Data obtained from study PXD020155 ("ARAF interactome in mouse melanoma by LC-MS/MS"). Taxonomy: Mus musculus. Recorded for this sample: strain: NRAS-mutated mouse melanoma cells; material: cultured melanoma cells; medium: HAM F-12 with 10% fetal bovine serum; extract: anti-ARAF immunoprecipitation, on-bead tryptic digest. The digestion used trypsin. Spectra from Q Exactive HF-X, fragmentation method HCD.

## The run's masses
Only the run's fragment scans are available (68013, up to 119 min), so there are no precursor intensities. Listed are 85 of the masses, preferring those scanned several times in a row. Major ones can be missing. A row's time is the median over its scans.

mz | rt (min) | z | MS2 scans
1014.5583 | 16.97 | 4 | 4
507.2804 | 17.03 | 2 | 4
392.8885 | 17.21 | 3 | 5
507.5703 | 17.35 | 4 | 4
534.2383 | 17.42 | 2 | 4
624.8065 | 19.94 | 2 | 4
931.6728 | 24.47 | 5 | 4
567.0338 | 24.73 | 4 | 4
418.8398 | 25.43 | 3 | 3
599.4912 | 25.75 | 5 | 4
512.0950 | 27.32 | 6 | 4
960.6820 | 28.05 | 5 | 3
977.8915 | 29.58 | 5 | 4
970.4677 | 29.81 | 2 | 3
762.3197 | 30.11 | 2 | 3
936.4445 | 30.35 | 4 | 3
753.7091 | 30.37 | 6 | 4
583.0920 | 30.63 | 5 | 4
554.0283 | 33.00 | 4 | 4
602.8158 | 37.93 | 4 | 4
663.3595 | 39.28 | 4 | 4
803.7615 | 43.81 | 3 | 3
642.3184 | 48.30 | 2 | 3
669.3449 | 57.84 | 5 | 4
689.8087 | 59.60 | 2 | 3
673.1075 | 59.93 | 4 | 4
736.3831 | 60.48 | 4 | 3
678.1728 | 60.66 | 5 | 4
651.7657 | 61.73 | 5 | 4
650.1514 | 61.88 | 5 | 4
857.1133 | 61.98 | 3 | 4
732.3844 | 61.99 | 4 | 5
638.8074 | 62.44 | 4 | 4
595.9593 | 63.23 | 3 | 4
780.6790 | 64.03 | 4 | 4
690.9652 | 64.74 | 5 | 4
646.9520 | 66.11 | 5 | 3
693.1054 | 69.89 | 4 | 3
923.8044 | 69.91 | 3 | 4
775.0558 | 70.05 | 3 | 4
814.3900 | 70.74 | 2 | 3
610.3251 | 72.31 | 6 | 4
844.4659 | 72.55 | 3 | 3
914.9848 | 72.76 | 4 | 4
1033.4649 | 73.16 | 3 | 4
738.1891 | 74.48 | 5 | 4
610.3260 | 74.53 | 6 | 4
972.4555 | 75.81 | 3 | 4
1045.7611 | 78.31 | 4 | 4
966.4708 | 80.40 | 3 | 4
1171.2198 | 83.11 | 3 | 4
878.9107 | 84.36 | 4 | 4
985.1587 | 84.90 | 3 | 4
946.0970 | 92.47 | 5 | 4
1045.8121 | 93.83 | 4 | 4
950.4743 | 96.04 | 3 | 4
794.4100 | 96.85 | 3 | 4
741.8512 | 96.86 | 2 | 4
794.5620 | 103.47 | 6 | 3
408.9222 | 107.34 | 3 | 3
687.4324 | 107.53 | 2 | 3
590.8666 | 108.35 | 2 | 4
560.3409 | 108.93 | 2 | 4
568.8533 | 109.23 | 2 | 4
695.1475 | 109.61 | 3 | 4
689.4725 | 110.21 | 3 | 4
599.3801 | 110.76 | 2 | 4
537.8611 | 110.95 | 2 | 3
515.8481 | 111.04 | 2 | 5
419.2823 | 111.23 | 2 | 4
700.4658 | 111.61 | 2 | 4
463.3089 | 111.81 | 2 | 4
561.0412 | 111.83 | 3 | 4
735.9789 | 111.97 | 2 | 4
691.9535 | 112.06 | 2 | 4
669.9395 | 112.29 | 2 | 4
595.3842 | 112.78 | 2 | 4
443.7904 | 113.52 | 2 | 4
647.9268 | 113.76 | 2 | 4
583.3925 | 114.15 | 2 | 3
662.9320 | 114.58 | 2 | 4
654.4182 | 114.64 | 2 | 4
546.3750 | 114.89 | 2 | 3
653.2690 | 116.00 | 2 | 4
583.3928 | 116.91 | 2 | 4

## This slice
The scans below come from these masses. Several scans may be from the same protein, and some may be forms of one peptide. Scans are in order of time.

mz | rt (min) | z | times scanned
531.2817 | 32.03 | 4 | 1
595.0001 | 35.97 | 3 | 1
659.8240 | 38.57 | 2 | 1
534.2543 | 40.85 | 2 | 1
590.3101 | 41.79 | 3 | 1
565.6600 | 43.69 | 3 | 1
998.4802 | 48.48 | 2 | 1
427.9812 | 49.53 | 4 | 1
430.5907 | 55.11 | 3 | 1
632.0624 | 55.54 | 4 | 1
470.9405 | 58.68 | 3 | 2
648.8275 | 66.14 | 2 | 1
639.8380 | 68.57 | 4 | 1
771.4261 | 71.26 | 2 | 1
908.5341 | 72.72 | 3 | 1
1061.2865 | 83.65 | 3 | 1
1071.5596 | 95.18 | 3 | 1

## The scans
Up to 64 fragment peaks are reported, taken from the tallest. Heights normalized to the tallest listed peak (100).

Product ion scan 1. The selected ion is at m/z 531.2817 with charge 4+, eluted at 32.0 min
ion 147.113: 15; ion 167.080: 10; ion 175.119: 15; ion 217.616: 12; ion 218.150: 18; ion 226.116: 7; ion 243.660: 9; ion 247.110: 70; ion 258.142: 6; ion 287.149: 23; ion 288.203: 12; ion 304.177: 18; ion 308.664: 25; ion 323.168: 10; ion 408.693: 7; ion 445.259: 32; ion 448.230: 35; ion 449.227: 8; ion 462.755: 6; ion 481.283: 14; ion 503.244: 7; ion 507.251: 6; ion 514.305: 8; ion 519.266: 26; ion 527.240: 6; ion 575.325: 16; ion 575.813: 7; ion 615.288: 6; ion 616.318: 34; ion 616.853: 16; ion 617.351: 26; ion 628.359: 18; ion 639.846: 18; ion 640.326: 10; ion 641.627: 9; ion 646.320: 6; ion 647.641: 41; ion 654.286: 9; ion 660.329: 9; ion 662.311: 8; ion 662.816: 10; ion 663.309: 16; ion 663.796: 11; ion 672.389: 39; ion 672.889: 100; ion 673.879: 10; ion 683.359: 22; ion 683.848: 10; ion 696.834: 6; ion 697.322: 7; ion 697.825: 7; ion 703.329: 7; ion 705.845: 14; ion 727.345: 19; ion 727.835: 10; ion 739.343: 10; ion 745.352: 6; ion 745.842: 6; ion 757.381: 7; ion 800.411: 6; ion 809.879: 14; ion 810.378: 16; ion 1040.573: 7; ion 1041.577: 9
Leading candidate: FRPLNESEVNRGDKYVAK
Reliability: 0.99
Other possibilities: none
Fragment assignments:
448.23 b11 3+
287.15 b2-NH3
683.36 y12 2+
218.15 y2
639.85 y11 2+
628.36 b5
304.18 b2
575.33 y10 2+
147.11 y1

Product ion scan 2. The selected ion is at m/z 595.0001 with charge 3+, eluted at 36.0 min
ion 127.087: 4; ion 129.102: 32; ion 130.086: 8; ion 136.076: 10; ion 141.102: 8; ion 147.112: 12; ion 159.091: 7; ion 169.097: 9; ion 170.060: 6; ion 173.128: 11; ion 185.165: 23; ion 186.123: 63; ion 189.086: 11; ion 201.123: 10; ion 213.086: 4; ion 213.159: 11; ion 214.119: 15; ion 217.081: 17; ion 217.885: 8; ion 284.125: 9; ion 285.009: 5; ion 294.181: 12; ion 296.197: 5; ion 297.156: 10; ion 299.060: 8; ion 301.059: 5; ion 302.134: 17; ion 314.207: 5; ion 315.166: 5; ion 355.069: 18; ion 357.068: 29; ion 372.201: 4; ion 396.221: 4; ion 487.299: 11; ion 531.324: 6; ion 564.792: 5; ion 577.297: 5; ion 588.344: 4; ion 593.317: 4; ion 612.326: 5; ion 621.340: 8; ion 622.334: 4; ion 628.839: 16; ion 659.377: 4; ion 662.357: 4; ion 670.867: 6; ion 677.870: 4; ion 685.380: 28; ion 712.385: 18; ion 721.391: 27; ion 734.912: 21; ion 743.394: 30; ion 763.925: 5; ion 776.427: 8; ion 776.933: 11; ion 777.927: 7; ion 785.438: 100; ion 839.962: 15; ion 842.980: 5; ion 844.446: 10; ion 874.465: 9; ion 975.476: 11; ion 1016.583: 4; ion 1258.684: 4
Leading candidate: NVTVLAATNRPDRIDK
Reliability: 0.99
Other possibilities: none
Fragment assignments:
785.44 y14 2+
186.12 a2
129.10 y1-H2O
743.39 y6
685.38 y12 2+
734.91 y13 2+
628.84 y11 2+
214.12 b2
147.11 y1
173.13 internal VT-CO
776.93 y14-NH3 2+
297.16 b3-H2O
201.12 internal VT
776.43 y14-H2O 2+
130.09 y1-NH3
531.32 y4
315.17 b3
372.20 y6 2+
396.22 b4-H2O
213.09 internal PD
593.32 y10 2+
Further peaks fit a co-eluting peptide: VLTVINQTQKENLRK, 3+, precursor 595.35. Ions: b2 213.16, b3 314.21, y5 659.38, y8 1016.58, y10 1258.68

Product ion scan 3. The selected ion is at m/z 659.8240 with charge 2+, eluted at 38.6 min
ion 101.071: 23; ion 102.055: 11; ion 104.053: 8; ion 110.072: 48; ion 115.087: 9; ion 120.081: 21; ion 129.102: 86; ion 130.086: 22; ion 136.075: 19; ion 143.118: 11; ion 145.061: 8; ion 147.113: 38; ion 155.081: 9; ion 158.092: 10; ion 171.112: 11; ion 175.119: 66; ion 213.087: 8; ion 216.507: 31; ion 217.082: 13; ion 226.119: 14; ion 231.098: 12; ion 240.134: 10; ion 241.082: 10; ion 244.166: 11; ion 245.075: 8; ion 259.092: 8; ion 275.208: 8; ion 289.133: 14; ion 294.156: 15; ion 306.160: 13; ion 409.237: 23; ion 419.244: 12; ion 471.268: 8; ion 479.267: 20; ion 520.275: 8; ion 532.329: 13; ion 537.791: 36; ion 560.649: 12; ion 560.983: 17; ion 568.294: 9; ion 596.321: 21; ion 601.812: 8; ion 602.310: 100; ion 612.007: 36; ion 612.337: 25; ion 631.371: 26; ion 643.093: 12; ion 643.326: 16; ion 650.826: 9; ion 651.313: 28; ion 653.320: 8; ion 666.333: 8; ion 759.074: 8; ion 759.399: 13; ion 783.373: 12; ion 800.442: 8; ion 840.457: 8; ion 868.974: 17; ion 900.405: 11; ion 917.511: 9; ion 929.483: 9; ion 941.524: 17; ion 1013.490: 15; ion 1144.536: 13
Leading candidate: DEQEREILMR
Reliability: 0.99
Other possibilities: none
Fragment assignments:
602.31 y9 2+
175.12 y1
537.79 y8 2+
651.31 precursor-NH3 2+
101.07 immonium Q
409.24 y6 2+
1013.49 b8
289.13 y2-NH3
1144.54 b9
532.33 y4
306.16 y2
217.08 a2
419.24 y3
102.06 immonium E
900.41 b7
158.09 y1-NH3
650.83 precursor-H2O 2+
929.48 y7-NH3
245.08 b2
800.44 y6-NH3
104.05 immonium M

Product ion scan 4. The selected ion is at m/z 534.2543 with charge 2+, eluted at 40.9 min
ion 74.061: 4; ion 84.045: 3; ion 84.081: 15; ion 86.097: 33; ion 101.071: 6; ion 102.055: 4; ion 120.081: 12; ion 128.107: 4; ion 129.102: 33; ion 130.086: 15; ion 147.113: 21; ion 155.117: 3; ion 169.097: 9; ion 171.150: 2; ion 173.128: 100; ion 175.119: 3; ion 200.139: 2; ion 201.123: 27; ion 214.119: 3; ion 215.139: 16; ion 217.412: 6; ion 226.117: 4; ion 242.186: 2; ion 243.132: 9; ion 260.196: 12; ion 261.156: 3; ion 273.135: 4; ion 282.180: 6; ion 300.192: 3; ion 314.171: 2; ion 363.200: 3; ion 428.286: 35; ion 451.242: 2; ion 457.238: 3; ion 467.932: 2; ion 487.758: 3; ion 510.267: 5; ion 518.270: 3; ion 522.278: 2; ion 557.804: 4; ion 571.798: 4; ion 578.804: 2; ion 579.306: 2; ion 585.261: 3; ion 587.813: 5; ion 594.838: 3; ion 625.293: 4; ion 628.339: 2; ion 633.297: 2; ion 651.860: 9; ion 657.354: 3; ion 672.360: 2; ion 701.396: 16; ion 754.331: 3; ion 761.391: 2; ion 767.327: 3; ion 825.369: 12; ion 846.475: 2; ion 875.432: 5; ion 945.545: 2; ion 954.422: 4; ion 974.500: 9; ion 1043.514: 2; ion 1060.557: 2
Leading candidate: IEAEDFTSR
Reliability: 0.99
Other possibilities: none
Fragment assignments:
86.10 immonium L/I
215.14 a2
120.08 immonium F
825.37 y7
243.13 b2
510.27 y4
954.42 y8
625.29 y5
102.06 immonium E
74.06 immonium T
175.12 y1
84.05 immonium E-H2O
754.33 y6
363.20 y3
314.17 b3

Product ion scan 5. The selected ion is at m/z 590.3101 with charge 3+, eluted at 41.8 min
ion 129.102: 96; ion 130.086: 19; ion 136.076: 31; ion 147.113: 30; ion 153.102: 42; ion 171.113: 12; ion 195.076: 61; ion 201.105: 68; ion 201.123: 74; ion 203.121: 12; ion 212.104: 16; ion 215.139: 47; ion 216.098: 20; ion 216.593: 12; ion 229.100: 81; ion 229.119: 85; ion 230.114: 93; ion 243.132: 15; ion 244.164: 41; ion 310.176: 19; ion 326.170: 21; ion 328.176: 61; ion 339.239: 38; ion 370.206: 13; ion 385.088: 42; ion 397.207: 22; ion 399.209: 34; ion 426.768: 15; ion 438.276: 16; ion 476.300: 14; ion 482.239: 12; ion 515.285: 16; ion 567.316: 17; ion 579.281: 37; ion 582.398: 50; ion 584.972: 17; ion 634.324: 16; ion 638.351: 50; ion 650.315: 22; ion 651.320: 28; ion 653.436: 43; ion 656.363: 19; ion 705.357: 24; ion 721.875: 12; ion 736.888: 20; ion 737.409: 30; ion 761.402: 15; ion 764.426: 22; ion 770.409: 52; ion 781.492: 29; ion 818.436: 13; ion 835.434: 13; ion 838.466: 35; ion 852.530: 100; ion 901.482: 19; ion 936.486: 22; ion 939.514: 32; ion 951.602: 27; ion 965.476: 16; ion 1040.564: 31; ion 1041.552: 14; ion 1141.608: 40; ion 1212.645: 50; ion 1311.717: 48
Leading candidate: TQPMVATTTTVAEKYK
Reliability: 0.99
Other possibilities: none
Fragment assignments:
129.10 y1-H2O
230.11 b2
770.41 y14 2+
638.35 y5
1212.65 y11
1311.72 y12
1141.61 y10
838.47 y7
399.21 internal PMVA
939.51 y8
1040.56 y9
136.08 immonium Y
147.11 y1
656.36 y12 2+
310.18 y2
130.09 y1-NH3
567.32 y4
212.10 b2-H2O
438.28 y3
761.40 y14-H2O 2+
721.88 y13 2+
Further peaks fit a co-eluting peptide: DLVAQAPLKPK, 2+, precursor 590.36. Ions: b2 229.12, y2 244.16, y5 582.40, y6 653.44, y7 781.49, y8 852.53, y9 951.60

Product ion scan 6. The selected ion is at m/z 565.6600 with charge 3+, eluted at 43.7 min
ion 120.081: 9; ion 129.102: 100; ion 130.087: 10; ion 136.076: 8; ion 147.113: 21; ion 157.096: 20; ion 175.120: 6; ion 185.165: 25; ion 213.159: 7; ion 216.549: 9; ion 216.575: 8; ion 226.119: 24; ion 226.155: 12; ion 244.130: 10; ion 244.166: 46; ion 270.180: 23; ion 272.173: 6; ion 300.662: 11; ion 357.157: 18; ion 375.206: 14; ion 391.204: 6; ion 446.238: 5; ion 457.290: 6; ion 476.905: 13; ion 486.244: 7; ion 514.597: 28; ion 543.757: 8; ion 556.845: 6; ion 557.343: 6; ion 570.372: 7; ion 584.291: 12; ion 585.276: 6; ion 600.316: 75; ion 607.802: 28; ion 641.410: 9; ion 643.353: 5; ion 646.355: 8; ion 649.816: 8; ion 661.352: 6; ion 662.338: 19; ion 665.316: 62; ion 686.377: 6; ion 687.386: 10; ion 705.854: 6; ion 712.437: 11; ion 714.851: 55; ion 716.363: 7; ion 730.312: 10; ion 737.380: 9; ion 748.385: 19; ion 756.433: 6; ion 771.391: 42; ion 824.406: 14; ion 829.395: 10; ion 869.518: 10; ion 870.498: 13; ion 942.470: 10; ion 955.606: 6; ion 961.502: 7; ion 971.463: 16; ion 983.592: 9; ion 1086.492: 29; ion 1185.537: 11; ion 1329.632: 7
Leading candidate: QRDANLTALAAIGPRK
Reliability: 0.85
Other possibilities: QRDANLTALAAIGRPK - 0.05
Two adjacent residues could be the other way round.
Fragment assignments, assuming the first:
129.10 y1-H2O
147.11 y1
712.44 y7
130.09 y1-NH3
641.41 y6
570.37 y5
391.20 b7-H2O 2+
457.29 y4
585.28 b5

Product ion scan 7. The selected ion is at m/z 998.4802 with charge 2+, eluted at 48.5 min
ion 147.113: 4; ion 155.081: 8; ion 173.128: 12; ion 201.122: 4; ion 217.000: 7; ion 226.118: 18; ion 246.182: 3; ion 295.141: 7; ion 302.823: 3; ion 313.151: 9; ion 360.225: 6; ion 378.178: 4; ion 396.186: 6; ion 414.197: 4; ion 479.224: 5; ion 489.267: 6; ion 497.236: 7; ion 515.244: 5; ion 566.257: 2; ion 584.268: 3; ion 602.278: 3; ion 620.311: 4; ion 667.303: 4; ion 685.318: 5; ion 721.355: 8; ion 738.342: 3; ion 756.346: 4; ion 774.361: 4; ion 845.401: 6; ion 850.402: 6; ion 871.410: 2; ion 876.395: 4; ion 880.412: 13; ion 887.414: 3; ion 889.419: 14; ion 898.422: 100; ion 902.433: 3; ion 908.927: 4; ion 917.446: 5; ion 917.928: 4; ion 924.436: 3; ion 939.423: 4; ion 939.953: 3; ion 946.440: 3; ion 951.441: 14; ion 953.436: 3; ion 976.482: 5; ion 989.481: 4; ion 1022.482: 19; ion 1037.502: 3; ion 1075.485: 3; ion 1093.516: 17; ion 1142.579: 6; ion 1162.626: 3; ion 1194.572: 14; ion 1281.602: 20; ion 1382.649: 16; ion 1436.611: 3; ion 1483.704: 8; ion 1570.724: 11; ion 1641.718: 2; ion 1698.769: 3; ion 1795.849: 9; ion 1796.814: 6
Leading candidate: TVPGASTTSTAATETMENVK
Reliability: 0.99
Other possibilities: none
Fragment assignments:
898.42 y18 2+
1281.60 y12
1022.48 y9
226.12 internal PGA
1093.52 y10
1382.65 y13
1194.57 y11
889.42 y18-H2O 2+
951.44 y8
173.13 a2
1570.72 y15
313.15 internal PGAS
1795.85 y18
721.36 y6
155.08 internal PG
1483.70 y14
850.40 y7
360.23 y3
489.27 y4
515.24 internal PGASTT
201.12 b2
620.31 y5
989.48 precursor-H2O 2+
147.11 y1
414.20 internal PGAST
1698.77 y17
246.18 y2

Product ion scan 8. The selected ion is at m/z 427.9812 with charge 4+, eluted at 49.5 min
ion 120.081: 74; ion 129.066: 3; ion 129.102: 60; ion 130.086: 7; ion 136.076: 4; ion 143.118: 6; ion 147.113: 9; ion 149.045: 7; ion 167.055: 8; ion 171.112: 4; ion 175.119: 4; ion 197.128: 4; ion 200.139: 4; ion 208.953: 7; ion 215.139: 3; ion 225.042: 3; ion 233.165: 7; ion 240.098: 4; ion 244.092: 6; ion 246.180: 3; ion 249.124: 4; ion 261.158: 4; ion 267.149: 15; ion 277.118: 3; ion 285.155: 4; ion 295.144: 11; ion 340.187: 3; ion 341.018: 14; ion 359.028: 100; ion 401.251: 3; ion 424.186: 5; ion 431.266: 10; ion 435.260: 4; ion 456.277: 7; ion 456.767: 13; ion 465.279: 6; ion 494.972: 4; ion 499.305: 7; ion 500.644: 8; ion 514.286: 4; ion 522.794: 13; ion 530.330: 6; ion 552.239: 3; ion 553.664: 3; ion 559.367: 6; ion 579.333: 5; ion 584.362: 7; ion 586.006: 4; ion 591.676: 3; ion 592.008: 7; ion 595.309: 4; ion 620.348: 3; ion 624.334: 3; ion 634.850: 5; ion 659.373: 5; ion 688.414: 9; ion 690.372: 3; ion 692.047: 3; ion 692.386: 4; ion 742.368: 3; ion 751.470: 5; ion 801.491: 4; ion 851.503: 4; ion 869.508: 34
Leading candidate: FFEQLDQIEKQRK
Reliability: 0.99
Other possibilities: none
Fragment assignments:
120.08 immonium F
129.10 y1-H2O
267.15 a2
522.79 y8 2+
456.77 y7-NH3 2+
295.14 b2
431.27 y3
688.41 y5
147.11 y1
456.28 y7-H2O 2+
130.09 y1-NH3
559.37 y4
465.28 y7 2+
424.19 b3
579.33 y9 2+
634.85 y10-NH3 2+
801.49 y6
514.29 y8-NH3 2+
552.24 b4
401.25 y6 2+
Further peaks fit a co-eluting peptide: LGLKPLEVNAVK, 3+, precursor 427.60. Ions: b2 171.11, y2 246.18, y5 530.33, y6 659.37, b7 751.47, y8 869.51

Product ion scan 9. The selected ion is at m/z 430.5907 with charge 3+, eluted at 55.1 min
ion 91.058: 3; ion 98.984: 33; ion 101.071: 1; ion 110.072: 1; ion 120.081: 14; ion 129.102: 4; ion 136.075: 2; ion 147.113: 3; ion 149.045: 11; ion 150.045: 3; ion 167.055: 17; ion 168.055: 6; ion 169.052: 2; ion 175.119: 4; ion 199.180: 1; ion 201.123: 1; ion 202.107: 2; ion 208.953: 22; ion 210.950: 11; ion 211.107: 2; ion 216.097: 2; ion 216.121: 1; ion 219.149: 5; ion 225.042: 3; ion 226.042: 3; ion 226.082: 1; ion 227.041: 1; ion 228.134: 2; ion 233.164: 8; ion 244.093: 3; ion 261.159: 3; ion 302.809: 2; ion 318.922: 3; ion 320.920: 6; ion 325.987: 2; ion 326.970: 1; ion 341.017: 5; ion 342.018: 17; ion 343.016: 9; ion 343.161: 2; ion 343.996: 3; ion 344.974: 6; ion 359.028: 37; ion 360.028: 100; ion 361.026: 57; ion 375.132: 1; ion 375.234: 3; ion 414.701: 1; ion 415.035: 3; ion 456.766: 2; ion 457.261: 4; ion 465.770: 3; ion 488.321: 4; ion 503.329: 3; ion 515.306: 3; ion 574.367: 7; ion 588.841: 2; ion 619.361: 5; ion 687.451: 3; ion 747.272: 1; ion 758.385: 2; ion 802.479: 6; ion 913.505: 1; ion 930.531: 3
Leading candidate: LFVQDLATRVK
Reliability: 0.90
Other possibilities: none
Fragment assignments:
120.08 immonium F
233.16 a2
574.37 y5
802.48 y7
457.26 y8-NH3 2+
129.10 y1-H2O
515.31 y9 2+
261.16 b2
687.45 y6
503.33 y4
930.53 y8
147.11 y1
465.77 y8 2+
588.84 y10 2+
456.77 y8-H2O 2+
101.07 immonium Q
913.51 y8-NH3

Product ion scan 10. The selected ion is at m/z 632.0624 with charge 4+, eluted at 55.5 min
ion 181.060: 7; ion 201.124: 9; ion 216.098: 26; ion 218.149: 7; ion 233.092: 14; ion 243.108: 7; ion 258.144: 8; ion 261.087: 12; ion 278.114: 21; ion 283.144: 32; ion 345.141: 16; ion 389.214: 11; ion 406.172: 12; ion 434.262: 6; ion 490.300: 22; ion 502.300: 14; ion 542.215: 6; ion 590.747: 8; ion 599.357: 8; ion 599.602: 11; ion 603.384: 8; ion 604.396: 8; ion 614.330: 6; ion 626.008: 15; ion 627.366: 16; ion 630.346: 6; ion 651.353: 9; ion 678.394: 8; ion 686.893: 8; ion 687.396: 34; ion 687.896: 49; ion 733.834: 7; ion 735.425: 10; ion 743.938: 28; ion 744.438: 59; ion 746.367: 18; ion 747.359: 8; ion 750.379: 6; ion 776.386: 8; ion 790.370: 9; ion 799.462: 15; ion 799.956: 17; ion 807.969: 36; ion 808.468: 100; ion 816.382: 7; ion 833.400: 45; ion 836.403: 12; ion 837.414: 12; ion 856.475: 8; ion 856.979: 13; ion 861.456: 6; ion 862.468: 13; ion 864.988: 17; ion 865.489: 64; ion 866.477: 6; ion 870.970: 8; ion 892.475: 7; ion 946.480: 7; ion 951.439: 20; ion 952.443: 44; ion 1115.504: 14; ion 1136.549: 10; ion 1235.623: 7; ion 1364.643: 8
Leading candidate: SQEVEDKTKEYELLSDELNQK
Reliability: 0.90
Other possibilities: none
Fragment assignments:
833.40 y7
216.10 b2
746.37 y6
345.14 b3
502.30 y4
389.21 y3
790.37 b13 2+
258.14 y2-NH3
946.48 y8
816.38 b7
733.83 b12 2+

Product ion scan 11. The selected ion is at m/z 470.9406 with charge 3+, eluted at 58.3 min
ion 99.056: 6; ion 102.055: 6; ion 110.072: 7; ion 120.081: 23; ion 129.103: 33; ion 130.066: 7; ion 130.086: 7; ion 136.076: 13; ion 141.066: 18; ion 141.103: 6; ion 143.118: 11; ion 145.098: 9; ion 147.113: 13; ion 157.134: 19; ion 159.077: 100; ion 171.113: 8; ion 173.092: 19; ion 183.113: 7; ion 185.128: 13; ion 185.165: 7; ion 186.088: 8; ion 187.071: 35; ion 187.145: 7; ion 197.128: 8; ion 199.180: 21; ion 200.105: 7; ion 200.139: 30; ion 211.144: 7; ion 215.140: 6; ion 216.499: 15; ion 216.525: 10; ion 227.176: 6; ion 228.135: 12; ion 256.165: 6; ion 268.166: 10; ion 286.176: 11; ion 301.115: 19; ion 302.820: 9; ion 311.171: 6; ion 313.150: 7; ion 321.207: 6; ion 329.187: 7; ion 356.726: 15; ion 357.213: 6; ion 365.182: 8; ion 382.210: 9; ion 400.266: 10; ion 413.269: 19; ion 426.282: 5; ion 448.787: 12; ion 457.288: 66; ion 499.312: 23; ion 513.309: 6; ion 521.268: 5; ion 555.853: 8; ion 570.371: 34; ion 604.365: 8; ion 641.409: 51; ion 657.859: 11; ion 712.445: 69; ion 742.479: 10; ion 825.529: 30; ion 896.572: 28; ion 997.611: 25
Relative to scan 6, this peptide measures about 284.16 Da lighter. Recurring here: scan 6's y1, y4, y5, y6 and y7. Shifted by that mass: scan 6's b5 to 301.12 (b3 here).
Leading candidate: DANLTALAAIGPRK
Reliability: 0.99
Other possibilities: none
Fragment assignments:
159.08 a2
712.45 y7
457.29 y4
641.41 y6
187.07 b2
570.37 y5
129.10 y1-H2O
200.14 internal NL-CO
825.53 y8
896.57 y9
997.61 y10
499.31 y10 2+
173.09 internal TA
301.12 b3
157.13 internal AL-CO
413.27 y8 2+
356.73 y7 2+
185.13 internal AL
147.11 y1
448.79 y9 2+
228.14 internal NL
143.12 internal IG-CO
286.18 internal LTA
268.17 internal IGP
400.27 y3
145.10 internal TA-CO
604.37 y12-NH3 2+
186.09 internal AN
171.11 internal IG
555.85 y11 2+
197.13 internal LT-H2O
130.09 y1-NH3
187.15 internal LT-CO
321.21 y6 2+
357.21 internal TALA
215.14 internal LT
256.17 internal ALA

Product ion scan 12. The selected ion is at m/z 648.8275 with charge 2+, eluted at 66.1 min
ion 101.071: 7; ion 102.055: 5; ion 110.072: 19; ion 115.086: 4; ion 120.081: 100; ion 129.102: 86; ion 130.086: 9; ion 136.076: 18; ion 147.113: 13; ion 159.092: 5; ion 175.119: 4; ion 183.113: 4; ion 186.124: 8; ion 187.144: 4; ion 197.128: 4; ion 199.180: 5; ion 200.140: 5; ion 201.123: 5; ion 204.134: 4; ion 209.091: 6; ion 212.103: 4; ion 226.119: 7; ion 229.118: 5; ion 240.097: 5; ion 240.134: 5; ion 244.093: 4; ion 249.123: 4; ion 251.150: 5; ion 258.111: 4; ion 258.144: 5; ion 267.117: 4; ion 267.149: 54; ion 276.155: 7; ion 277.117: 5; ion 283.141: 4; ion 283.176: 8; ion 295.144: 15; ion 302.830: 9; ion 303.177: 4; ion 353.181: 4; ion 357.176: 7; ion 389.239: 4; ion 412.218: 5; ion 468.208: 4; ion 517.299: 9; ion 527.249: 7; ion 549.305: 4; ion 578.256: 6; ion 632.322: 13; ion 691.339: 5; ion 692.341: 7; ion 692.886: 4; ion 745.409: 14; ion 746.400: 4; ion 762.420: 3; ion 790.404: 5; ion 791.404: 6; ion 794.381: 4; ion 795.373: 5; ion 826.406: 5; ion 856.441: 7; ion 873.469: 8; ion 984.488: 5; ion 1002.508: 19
Against scan 8, this peptide measures about 412.26 Da lighter. Recurring here: scan 8's b2 and y1. Shifted by that mass: that scan's y5 to 276.16 (y2 here), y6 to 389.24 (y3 here).
Leading candidate: FFEQLDQIEK
Reliability: 0.99
Other possibilities: none
Fragment assignments:
120.08 immonium F
129.10 y1-H2O
267.15 a2
1002.51 y8
295.14 b2
745.41 y6
147.11 y1
632.32 y5
130.09 y1-NH3
517.30 y4
873.47 y7
856.44 y7-NH3
101.07 immonium Q
357.18 internal QLD
276.16 y2
201.12 internal LD-CO
258.14 y2-H2O
102.06 immonium E
229.12 internal LD
984.49 y8-H2O
277.12 internal FE
389.24 y3
244.09 internal DQ
249.12 internal FE-CO

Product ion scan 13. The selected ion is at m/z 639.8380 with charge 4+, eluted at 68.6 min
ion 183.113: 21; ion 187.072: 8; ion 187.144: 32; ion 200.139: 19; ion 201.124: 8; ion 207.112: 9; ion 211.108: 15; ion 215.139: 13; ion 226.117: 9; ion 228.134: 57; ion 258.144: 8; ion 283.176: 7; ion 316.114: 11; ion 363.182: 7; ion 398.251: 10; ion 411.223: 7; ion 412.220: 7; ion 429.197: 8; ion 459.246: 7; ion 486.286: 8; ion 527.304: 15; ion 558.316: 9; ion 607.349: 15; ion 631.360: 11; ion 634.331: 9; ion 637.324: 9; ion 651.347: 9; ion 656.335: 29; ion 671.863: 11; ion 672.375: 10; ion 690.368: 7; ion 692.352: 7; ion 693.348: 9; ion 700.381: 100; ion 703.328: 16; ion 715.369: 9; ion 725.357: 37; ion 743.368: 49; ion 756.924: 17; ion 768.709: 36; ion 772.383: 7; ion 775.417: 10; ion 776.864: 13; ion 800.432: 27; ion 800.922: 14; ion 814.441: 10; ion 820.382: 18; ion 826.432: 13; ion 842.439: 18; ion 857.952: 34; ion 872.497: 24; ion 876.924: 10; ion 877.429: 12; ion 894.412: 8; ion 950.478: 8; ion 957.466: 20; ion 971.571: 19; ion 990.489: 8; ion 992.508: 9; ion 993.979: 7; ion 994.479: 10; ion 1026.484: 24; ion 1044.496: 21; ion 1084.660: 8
Leading candidate: RQLEESVDSLGEELVQLRAQEK
Reliability: 0.99
Other possibilities: none
Fragment assignments:
700.38 y12 2+
228.13 internal VQ
743.37 b6
725.36 b6-H2O
857.95 y15 2+
656.34 b5
800.43 y14 2+
872.50 y7
1026.48 b9-H2O
1044.50 b9
183.11 internal SL-H2O
957.47 b8
971.57 y8
200.14 internal VQ-CO
842.44 b7
756.92 y13 2+
607.35 y10 2+
631.36 y5
316.11 internal GEE
671.86 y11 2+
814.44 a7
398.25 b3
634.33 y17 3+
715.37 a6
258.14 y2-H2O
187.07 internal GE
486.29 y8 2+
201.12 internal SL
1084.66 y9
429.20 internal LGEE
363.18 b6-H2O 2+

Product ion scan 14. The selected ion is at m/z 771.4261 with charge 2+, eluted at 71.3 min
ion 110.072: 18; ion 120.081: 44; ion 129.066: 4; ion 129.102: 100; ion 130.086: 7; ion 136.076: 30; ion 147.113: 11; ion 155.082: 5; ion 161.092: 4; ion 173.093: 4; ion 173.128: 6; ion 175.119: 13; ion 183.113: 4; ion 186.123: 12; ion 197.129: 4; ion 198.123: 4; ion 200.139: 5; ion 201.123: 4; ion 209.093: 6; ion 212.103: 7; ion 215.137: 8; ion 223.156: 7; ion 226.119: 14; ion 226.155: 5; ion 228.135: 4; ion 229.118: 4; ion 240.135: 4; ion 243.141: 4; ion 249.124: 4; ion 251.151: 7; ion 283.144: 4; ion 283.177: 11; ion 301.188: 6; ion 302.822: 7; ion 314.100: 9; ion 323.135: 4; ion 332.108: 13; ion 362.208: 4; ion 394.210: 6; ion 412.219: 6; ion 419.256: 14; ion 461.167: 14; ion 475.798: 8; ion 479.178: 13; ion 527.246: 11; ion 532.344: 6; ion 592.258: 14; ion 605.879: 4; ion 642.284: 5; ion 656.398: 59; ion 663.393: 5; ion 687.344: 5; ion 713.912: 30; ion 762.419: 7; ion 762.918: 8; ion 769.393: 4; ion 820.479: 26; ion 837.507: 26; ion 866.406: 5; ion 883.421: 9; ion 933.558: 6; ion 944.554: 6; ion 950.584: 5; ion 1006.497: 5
Leading candidate: DDTFLLPAPLQRR
Reliability: 0.99
Other possibilities: none
Fragment assignments:
656.40 y11 2+
120.08 immonium F
713.91 y12 2+
837.51 y7
820.48 y7-NH3
592.26 b5
419.26 y7 2+
461.17 b4-H2O
479.18 b4
175.12 y1
332.11 b3
314.10 b3-H2O
475.80 y8 2+
762.92 precursor-NH3 2+
762.42 precursor-H2O 2+
933.56 y8-NH3
532.34 y9 2+
663.39 internal PAPLQR
950.58 y8
605.88 y10 2+
362.21 internal TFL
249.12 internal TF

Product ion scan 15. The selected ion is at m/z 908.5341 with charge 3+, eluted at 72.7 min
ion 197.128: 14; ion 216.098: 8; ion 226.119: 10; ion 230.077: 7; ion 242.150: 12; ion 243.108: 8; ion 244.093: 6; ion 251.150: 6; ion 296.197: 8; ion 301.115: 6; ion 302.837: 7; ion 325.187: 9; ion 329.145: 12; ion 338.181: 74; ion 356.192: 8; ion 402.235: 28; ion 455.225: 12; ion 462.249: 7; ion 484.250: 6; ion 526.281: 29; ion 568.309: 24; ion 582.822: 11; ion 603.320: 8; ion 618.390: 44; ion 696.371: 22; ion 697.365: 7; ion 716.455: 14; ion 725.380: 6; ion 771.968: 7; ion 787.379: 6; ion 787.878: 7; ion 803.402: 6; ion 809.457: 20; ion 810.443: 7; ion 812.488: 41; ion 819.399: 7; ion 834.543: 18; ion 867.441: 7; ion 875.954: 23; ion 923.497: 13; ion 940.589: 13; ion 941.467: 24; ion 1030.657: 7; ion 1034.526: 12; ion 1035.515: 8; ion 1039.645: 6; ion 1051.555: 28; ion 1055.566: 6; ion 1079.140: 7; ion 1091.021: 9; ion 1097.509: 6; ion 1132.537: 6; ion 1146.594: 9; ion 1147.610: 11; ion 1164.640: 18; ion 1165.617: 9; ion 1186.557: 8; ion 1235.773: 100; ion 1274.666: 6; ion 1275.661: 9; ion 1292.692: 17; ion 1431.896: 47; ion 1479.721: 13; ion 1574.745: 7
Leading candidate: TPQQIQLNQLQPVPVVKPTVLPGTK
Reliability: 0.80
Other possibilities: PTQQIQLNQLQPVPVVKPTVLPGTK - 0.20
Two adjacent residues could be the other way round.
Fragment assignments, assuming the first:
1235.77 y12
1431.90 y14
618.39 y12 2+
812.49 y8
402.24 y4
1051.56 b9
568.31 b5
696.37 b6
809.46 b7
1164.64 b10
1292.69 b11
197.13 internal PV
716.46 y14 2+
940.59 y9
923.50 b8
455.23 b4
1034.53 b9-NH3
242.15 internal QI
1147.61 b10-NH3
226.12 internal PQ
1275.66 b11-NH3
325.19 internal QPV
356.19 internal QLN
243.11 internal NQ
296.20 internal VPV
771.97 y15-NH3 2+
484.25 internal QLNQ
1039.65 y10

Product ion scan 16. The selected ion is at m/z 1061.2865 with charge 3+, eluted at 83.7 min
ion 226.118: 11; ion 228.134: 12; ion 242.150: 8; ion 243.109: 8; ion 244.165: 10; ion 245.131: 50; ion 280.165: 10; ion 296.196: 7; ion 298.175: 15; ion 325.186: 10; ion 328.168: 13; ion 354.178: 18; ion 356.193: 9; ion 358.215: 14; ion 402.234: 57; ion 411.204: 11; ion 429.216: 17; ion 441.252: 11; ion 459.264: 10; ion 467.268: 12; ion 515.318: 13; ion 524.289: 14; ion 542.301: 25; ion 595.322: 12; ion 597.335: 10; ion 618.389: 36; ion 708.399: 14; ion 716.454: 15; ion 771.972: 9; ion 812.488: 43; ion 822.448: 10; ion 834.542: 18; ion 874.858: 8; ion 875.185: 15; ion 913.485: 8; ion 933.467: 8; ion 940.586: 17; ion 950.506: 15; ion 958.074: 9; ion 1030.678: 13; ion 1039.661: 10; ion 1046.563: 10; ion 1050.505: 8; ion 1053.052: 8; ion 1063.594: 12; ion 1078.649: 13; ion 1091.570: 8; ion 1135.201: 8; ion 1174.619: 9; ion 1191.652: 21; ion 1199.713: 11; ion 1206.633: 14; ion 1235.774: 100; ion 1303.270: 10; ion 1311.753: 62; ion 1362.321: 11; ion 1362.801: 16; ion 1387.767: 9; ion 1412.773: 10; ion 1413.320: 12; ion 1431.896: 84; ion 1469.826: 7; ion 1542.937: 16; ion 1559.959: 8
Leading candidate: IMLTTPQQIQLNQLQPVPVVKPTVLPGTK
Reliability: 0.99
Other possibilities: none
Fragment assignments:
1235.77 y12
1431.90 y14
1311.75 y24 2+
402.23 y4
245.13 b2
812.49 y8
618.39 y12 2+
542.30 b5-H2O
354.18 internal PQQ
940.59 y9
1542.94 y15-NH3
298.18 internal PTV
716.45 y14 2+
358.22 b3
515.32 y5
1078.65 y20 2+
595.32 internal PQQIQ
228.13 internal LN
226.12 internal PQ
1362.32 y25 2+
441.25 b4-H2O
1303.27 y24-NH3 2+
459.26 b4
280.17 internal PTV-H2O
325.19 internal QPV
1039.66 y10
771.97 y15-NH3 2+
958.07 y18 2+
356.19 internal QLN
242.15 internal QI
913.49 b8
1135.20 y21 2+
243.11 internal NQ
1559.96 y15
296.20 internal VPV

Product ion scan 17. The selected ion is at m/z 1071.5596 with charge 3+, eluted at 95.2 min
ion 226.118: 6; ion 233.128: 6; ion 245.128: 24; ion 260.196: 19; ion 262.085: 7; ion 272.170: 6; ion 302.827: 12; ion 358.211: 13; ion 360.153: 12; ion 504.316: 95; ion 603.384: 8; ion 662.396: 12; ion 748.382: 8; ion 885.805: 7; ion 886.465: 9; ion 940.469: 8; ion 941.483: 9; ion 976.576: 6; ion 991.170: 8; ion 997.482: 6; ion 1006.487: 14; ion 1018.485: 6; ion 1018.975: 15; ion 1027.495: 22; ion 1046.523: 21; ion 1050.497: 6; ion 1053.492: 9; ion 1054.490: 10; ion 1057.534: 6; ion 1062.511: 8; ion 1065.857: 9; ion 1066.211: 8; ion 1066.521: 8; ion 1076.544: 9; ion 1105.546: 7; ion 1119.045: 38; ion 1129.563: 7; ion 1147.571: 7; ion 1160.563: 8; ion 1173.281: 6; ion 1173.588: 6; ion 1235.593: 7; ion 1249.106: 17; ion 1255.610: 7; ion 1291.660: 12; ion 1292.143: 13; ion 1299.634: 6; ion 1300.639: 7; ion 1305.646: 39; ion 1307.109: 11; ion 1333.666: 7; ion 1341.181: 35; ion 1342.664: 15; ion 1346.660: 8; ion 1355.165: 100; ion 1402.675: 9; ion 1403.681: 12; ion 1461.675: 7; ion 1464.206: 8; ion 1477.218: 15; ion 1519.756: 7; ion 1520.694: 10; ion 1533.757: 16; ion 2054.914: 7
Leading candidate: IEAEDFTSRLYRELNSSPQPYLVPFLK
Reliability: 0.90
Other possibilities: none
Fragment assignments:
1355.17 b23 2+
504.32 y4
1305.65 b22 2+
1119.05 b19 2+
245.13 internal PF
1046.52 b18-NH3 2+
260.20 y2
1249.11 b21 2+
1533.76 b26 2+
1477.22 b25 2+
1006.49 b17 2+
358.21 internal PFL
1403.68 b24 2+
603.38 y5
1346.66 b23-NH3 2+
226.12 internal PQ
976.58 y8
997.48 b17-H2O 2+

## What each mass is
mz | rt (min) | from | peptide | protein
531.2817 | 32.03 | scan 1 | FRPLNESEVNRGDKYVAK | Kif5b
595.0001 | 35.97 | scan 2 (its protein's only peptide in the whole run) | NVTVLAATNRPDRIDK | Afg2a (rests on one peptide)
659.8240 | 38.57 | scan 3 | DEQEREILMR | Taf4
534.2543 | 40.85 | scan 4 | IEAEDFTSR | Taf4
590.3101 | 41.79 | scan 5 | TQPMVATTTTVAEKYK | Mecp2
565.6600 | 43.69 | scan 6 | QRDANLTALAAIGPRK | Taf4
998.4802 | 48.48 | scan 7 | TVPGASTTSTAATETMENVK | Taf4
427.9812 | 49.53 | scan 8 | FFEQLDQIEKQRK | Taf4
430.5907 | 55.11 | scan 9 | LFVQDLATRVK | Kif5b
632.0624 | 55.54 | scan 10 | SQEVEDKTKEYELLSDELNQK | Kif5b
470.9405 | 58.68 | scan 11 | DANLTALAAIGPRK | Taf4
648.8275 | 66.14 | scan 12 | FFEQLDQIEK | Taf4
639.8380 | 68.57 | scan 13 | RQLEESVDSLGEELVQLRAQEK | Kif5b
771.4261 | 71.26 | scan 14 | DDTFLLPAPLQRR | Taf4
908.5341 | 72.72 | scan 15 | TPQQIQLNQLQPVPVVKPTVLPGTK (uncertain) | Taf4, if the peptide is right
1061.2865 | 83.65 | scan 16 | IMLTTPQQIQLNQLQPVPVVKPTVLPGTK | Taf4
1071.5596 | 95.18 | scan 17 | IEAEDFTSRLYRELNSSPQPYLVPFLK | Taf4

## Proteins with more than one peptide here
- Scans 1, 9, 10 and 13: 4 peptides of Kinesin-1 heavy chain (Kif5b, Q61768). These scans cover residues 15-32, 506-526, 658-679 and 802-812 of its 963 residues.
- Scans 3, 4, 6, 7, 8, 11, 12, 14, 16 and 17: 10 peptides of TATA-box binding protein associated factor 4 (Taf4, E9QAP7). These scans cover residues 533-552, 590-616, 732-760, 826-838, 903-925 and 958-973 of its 1042 residues. Scan 15 may belong here too.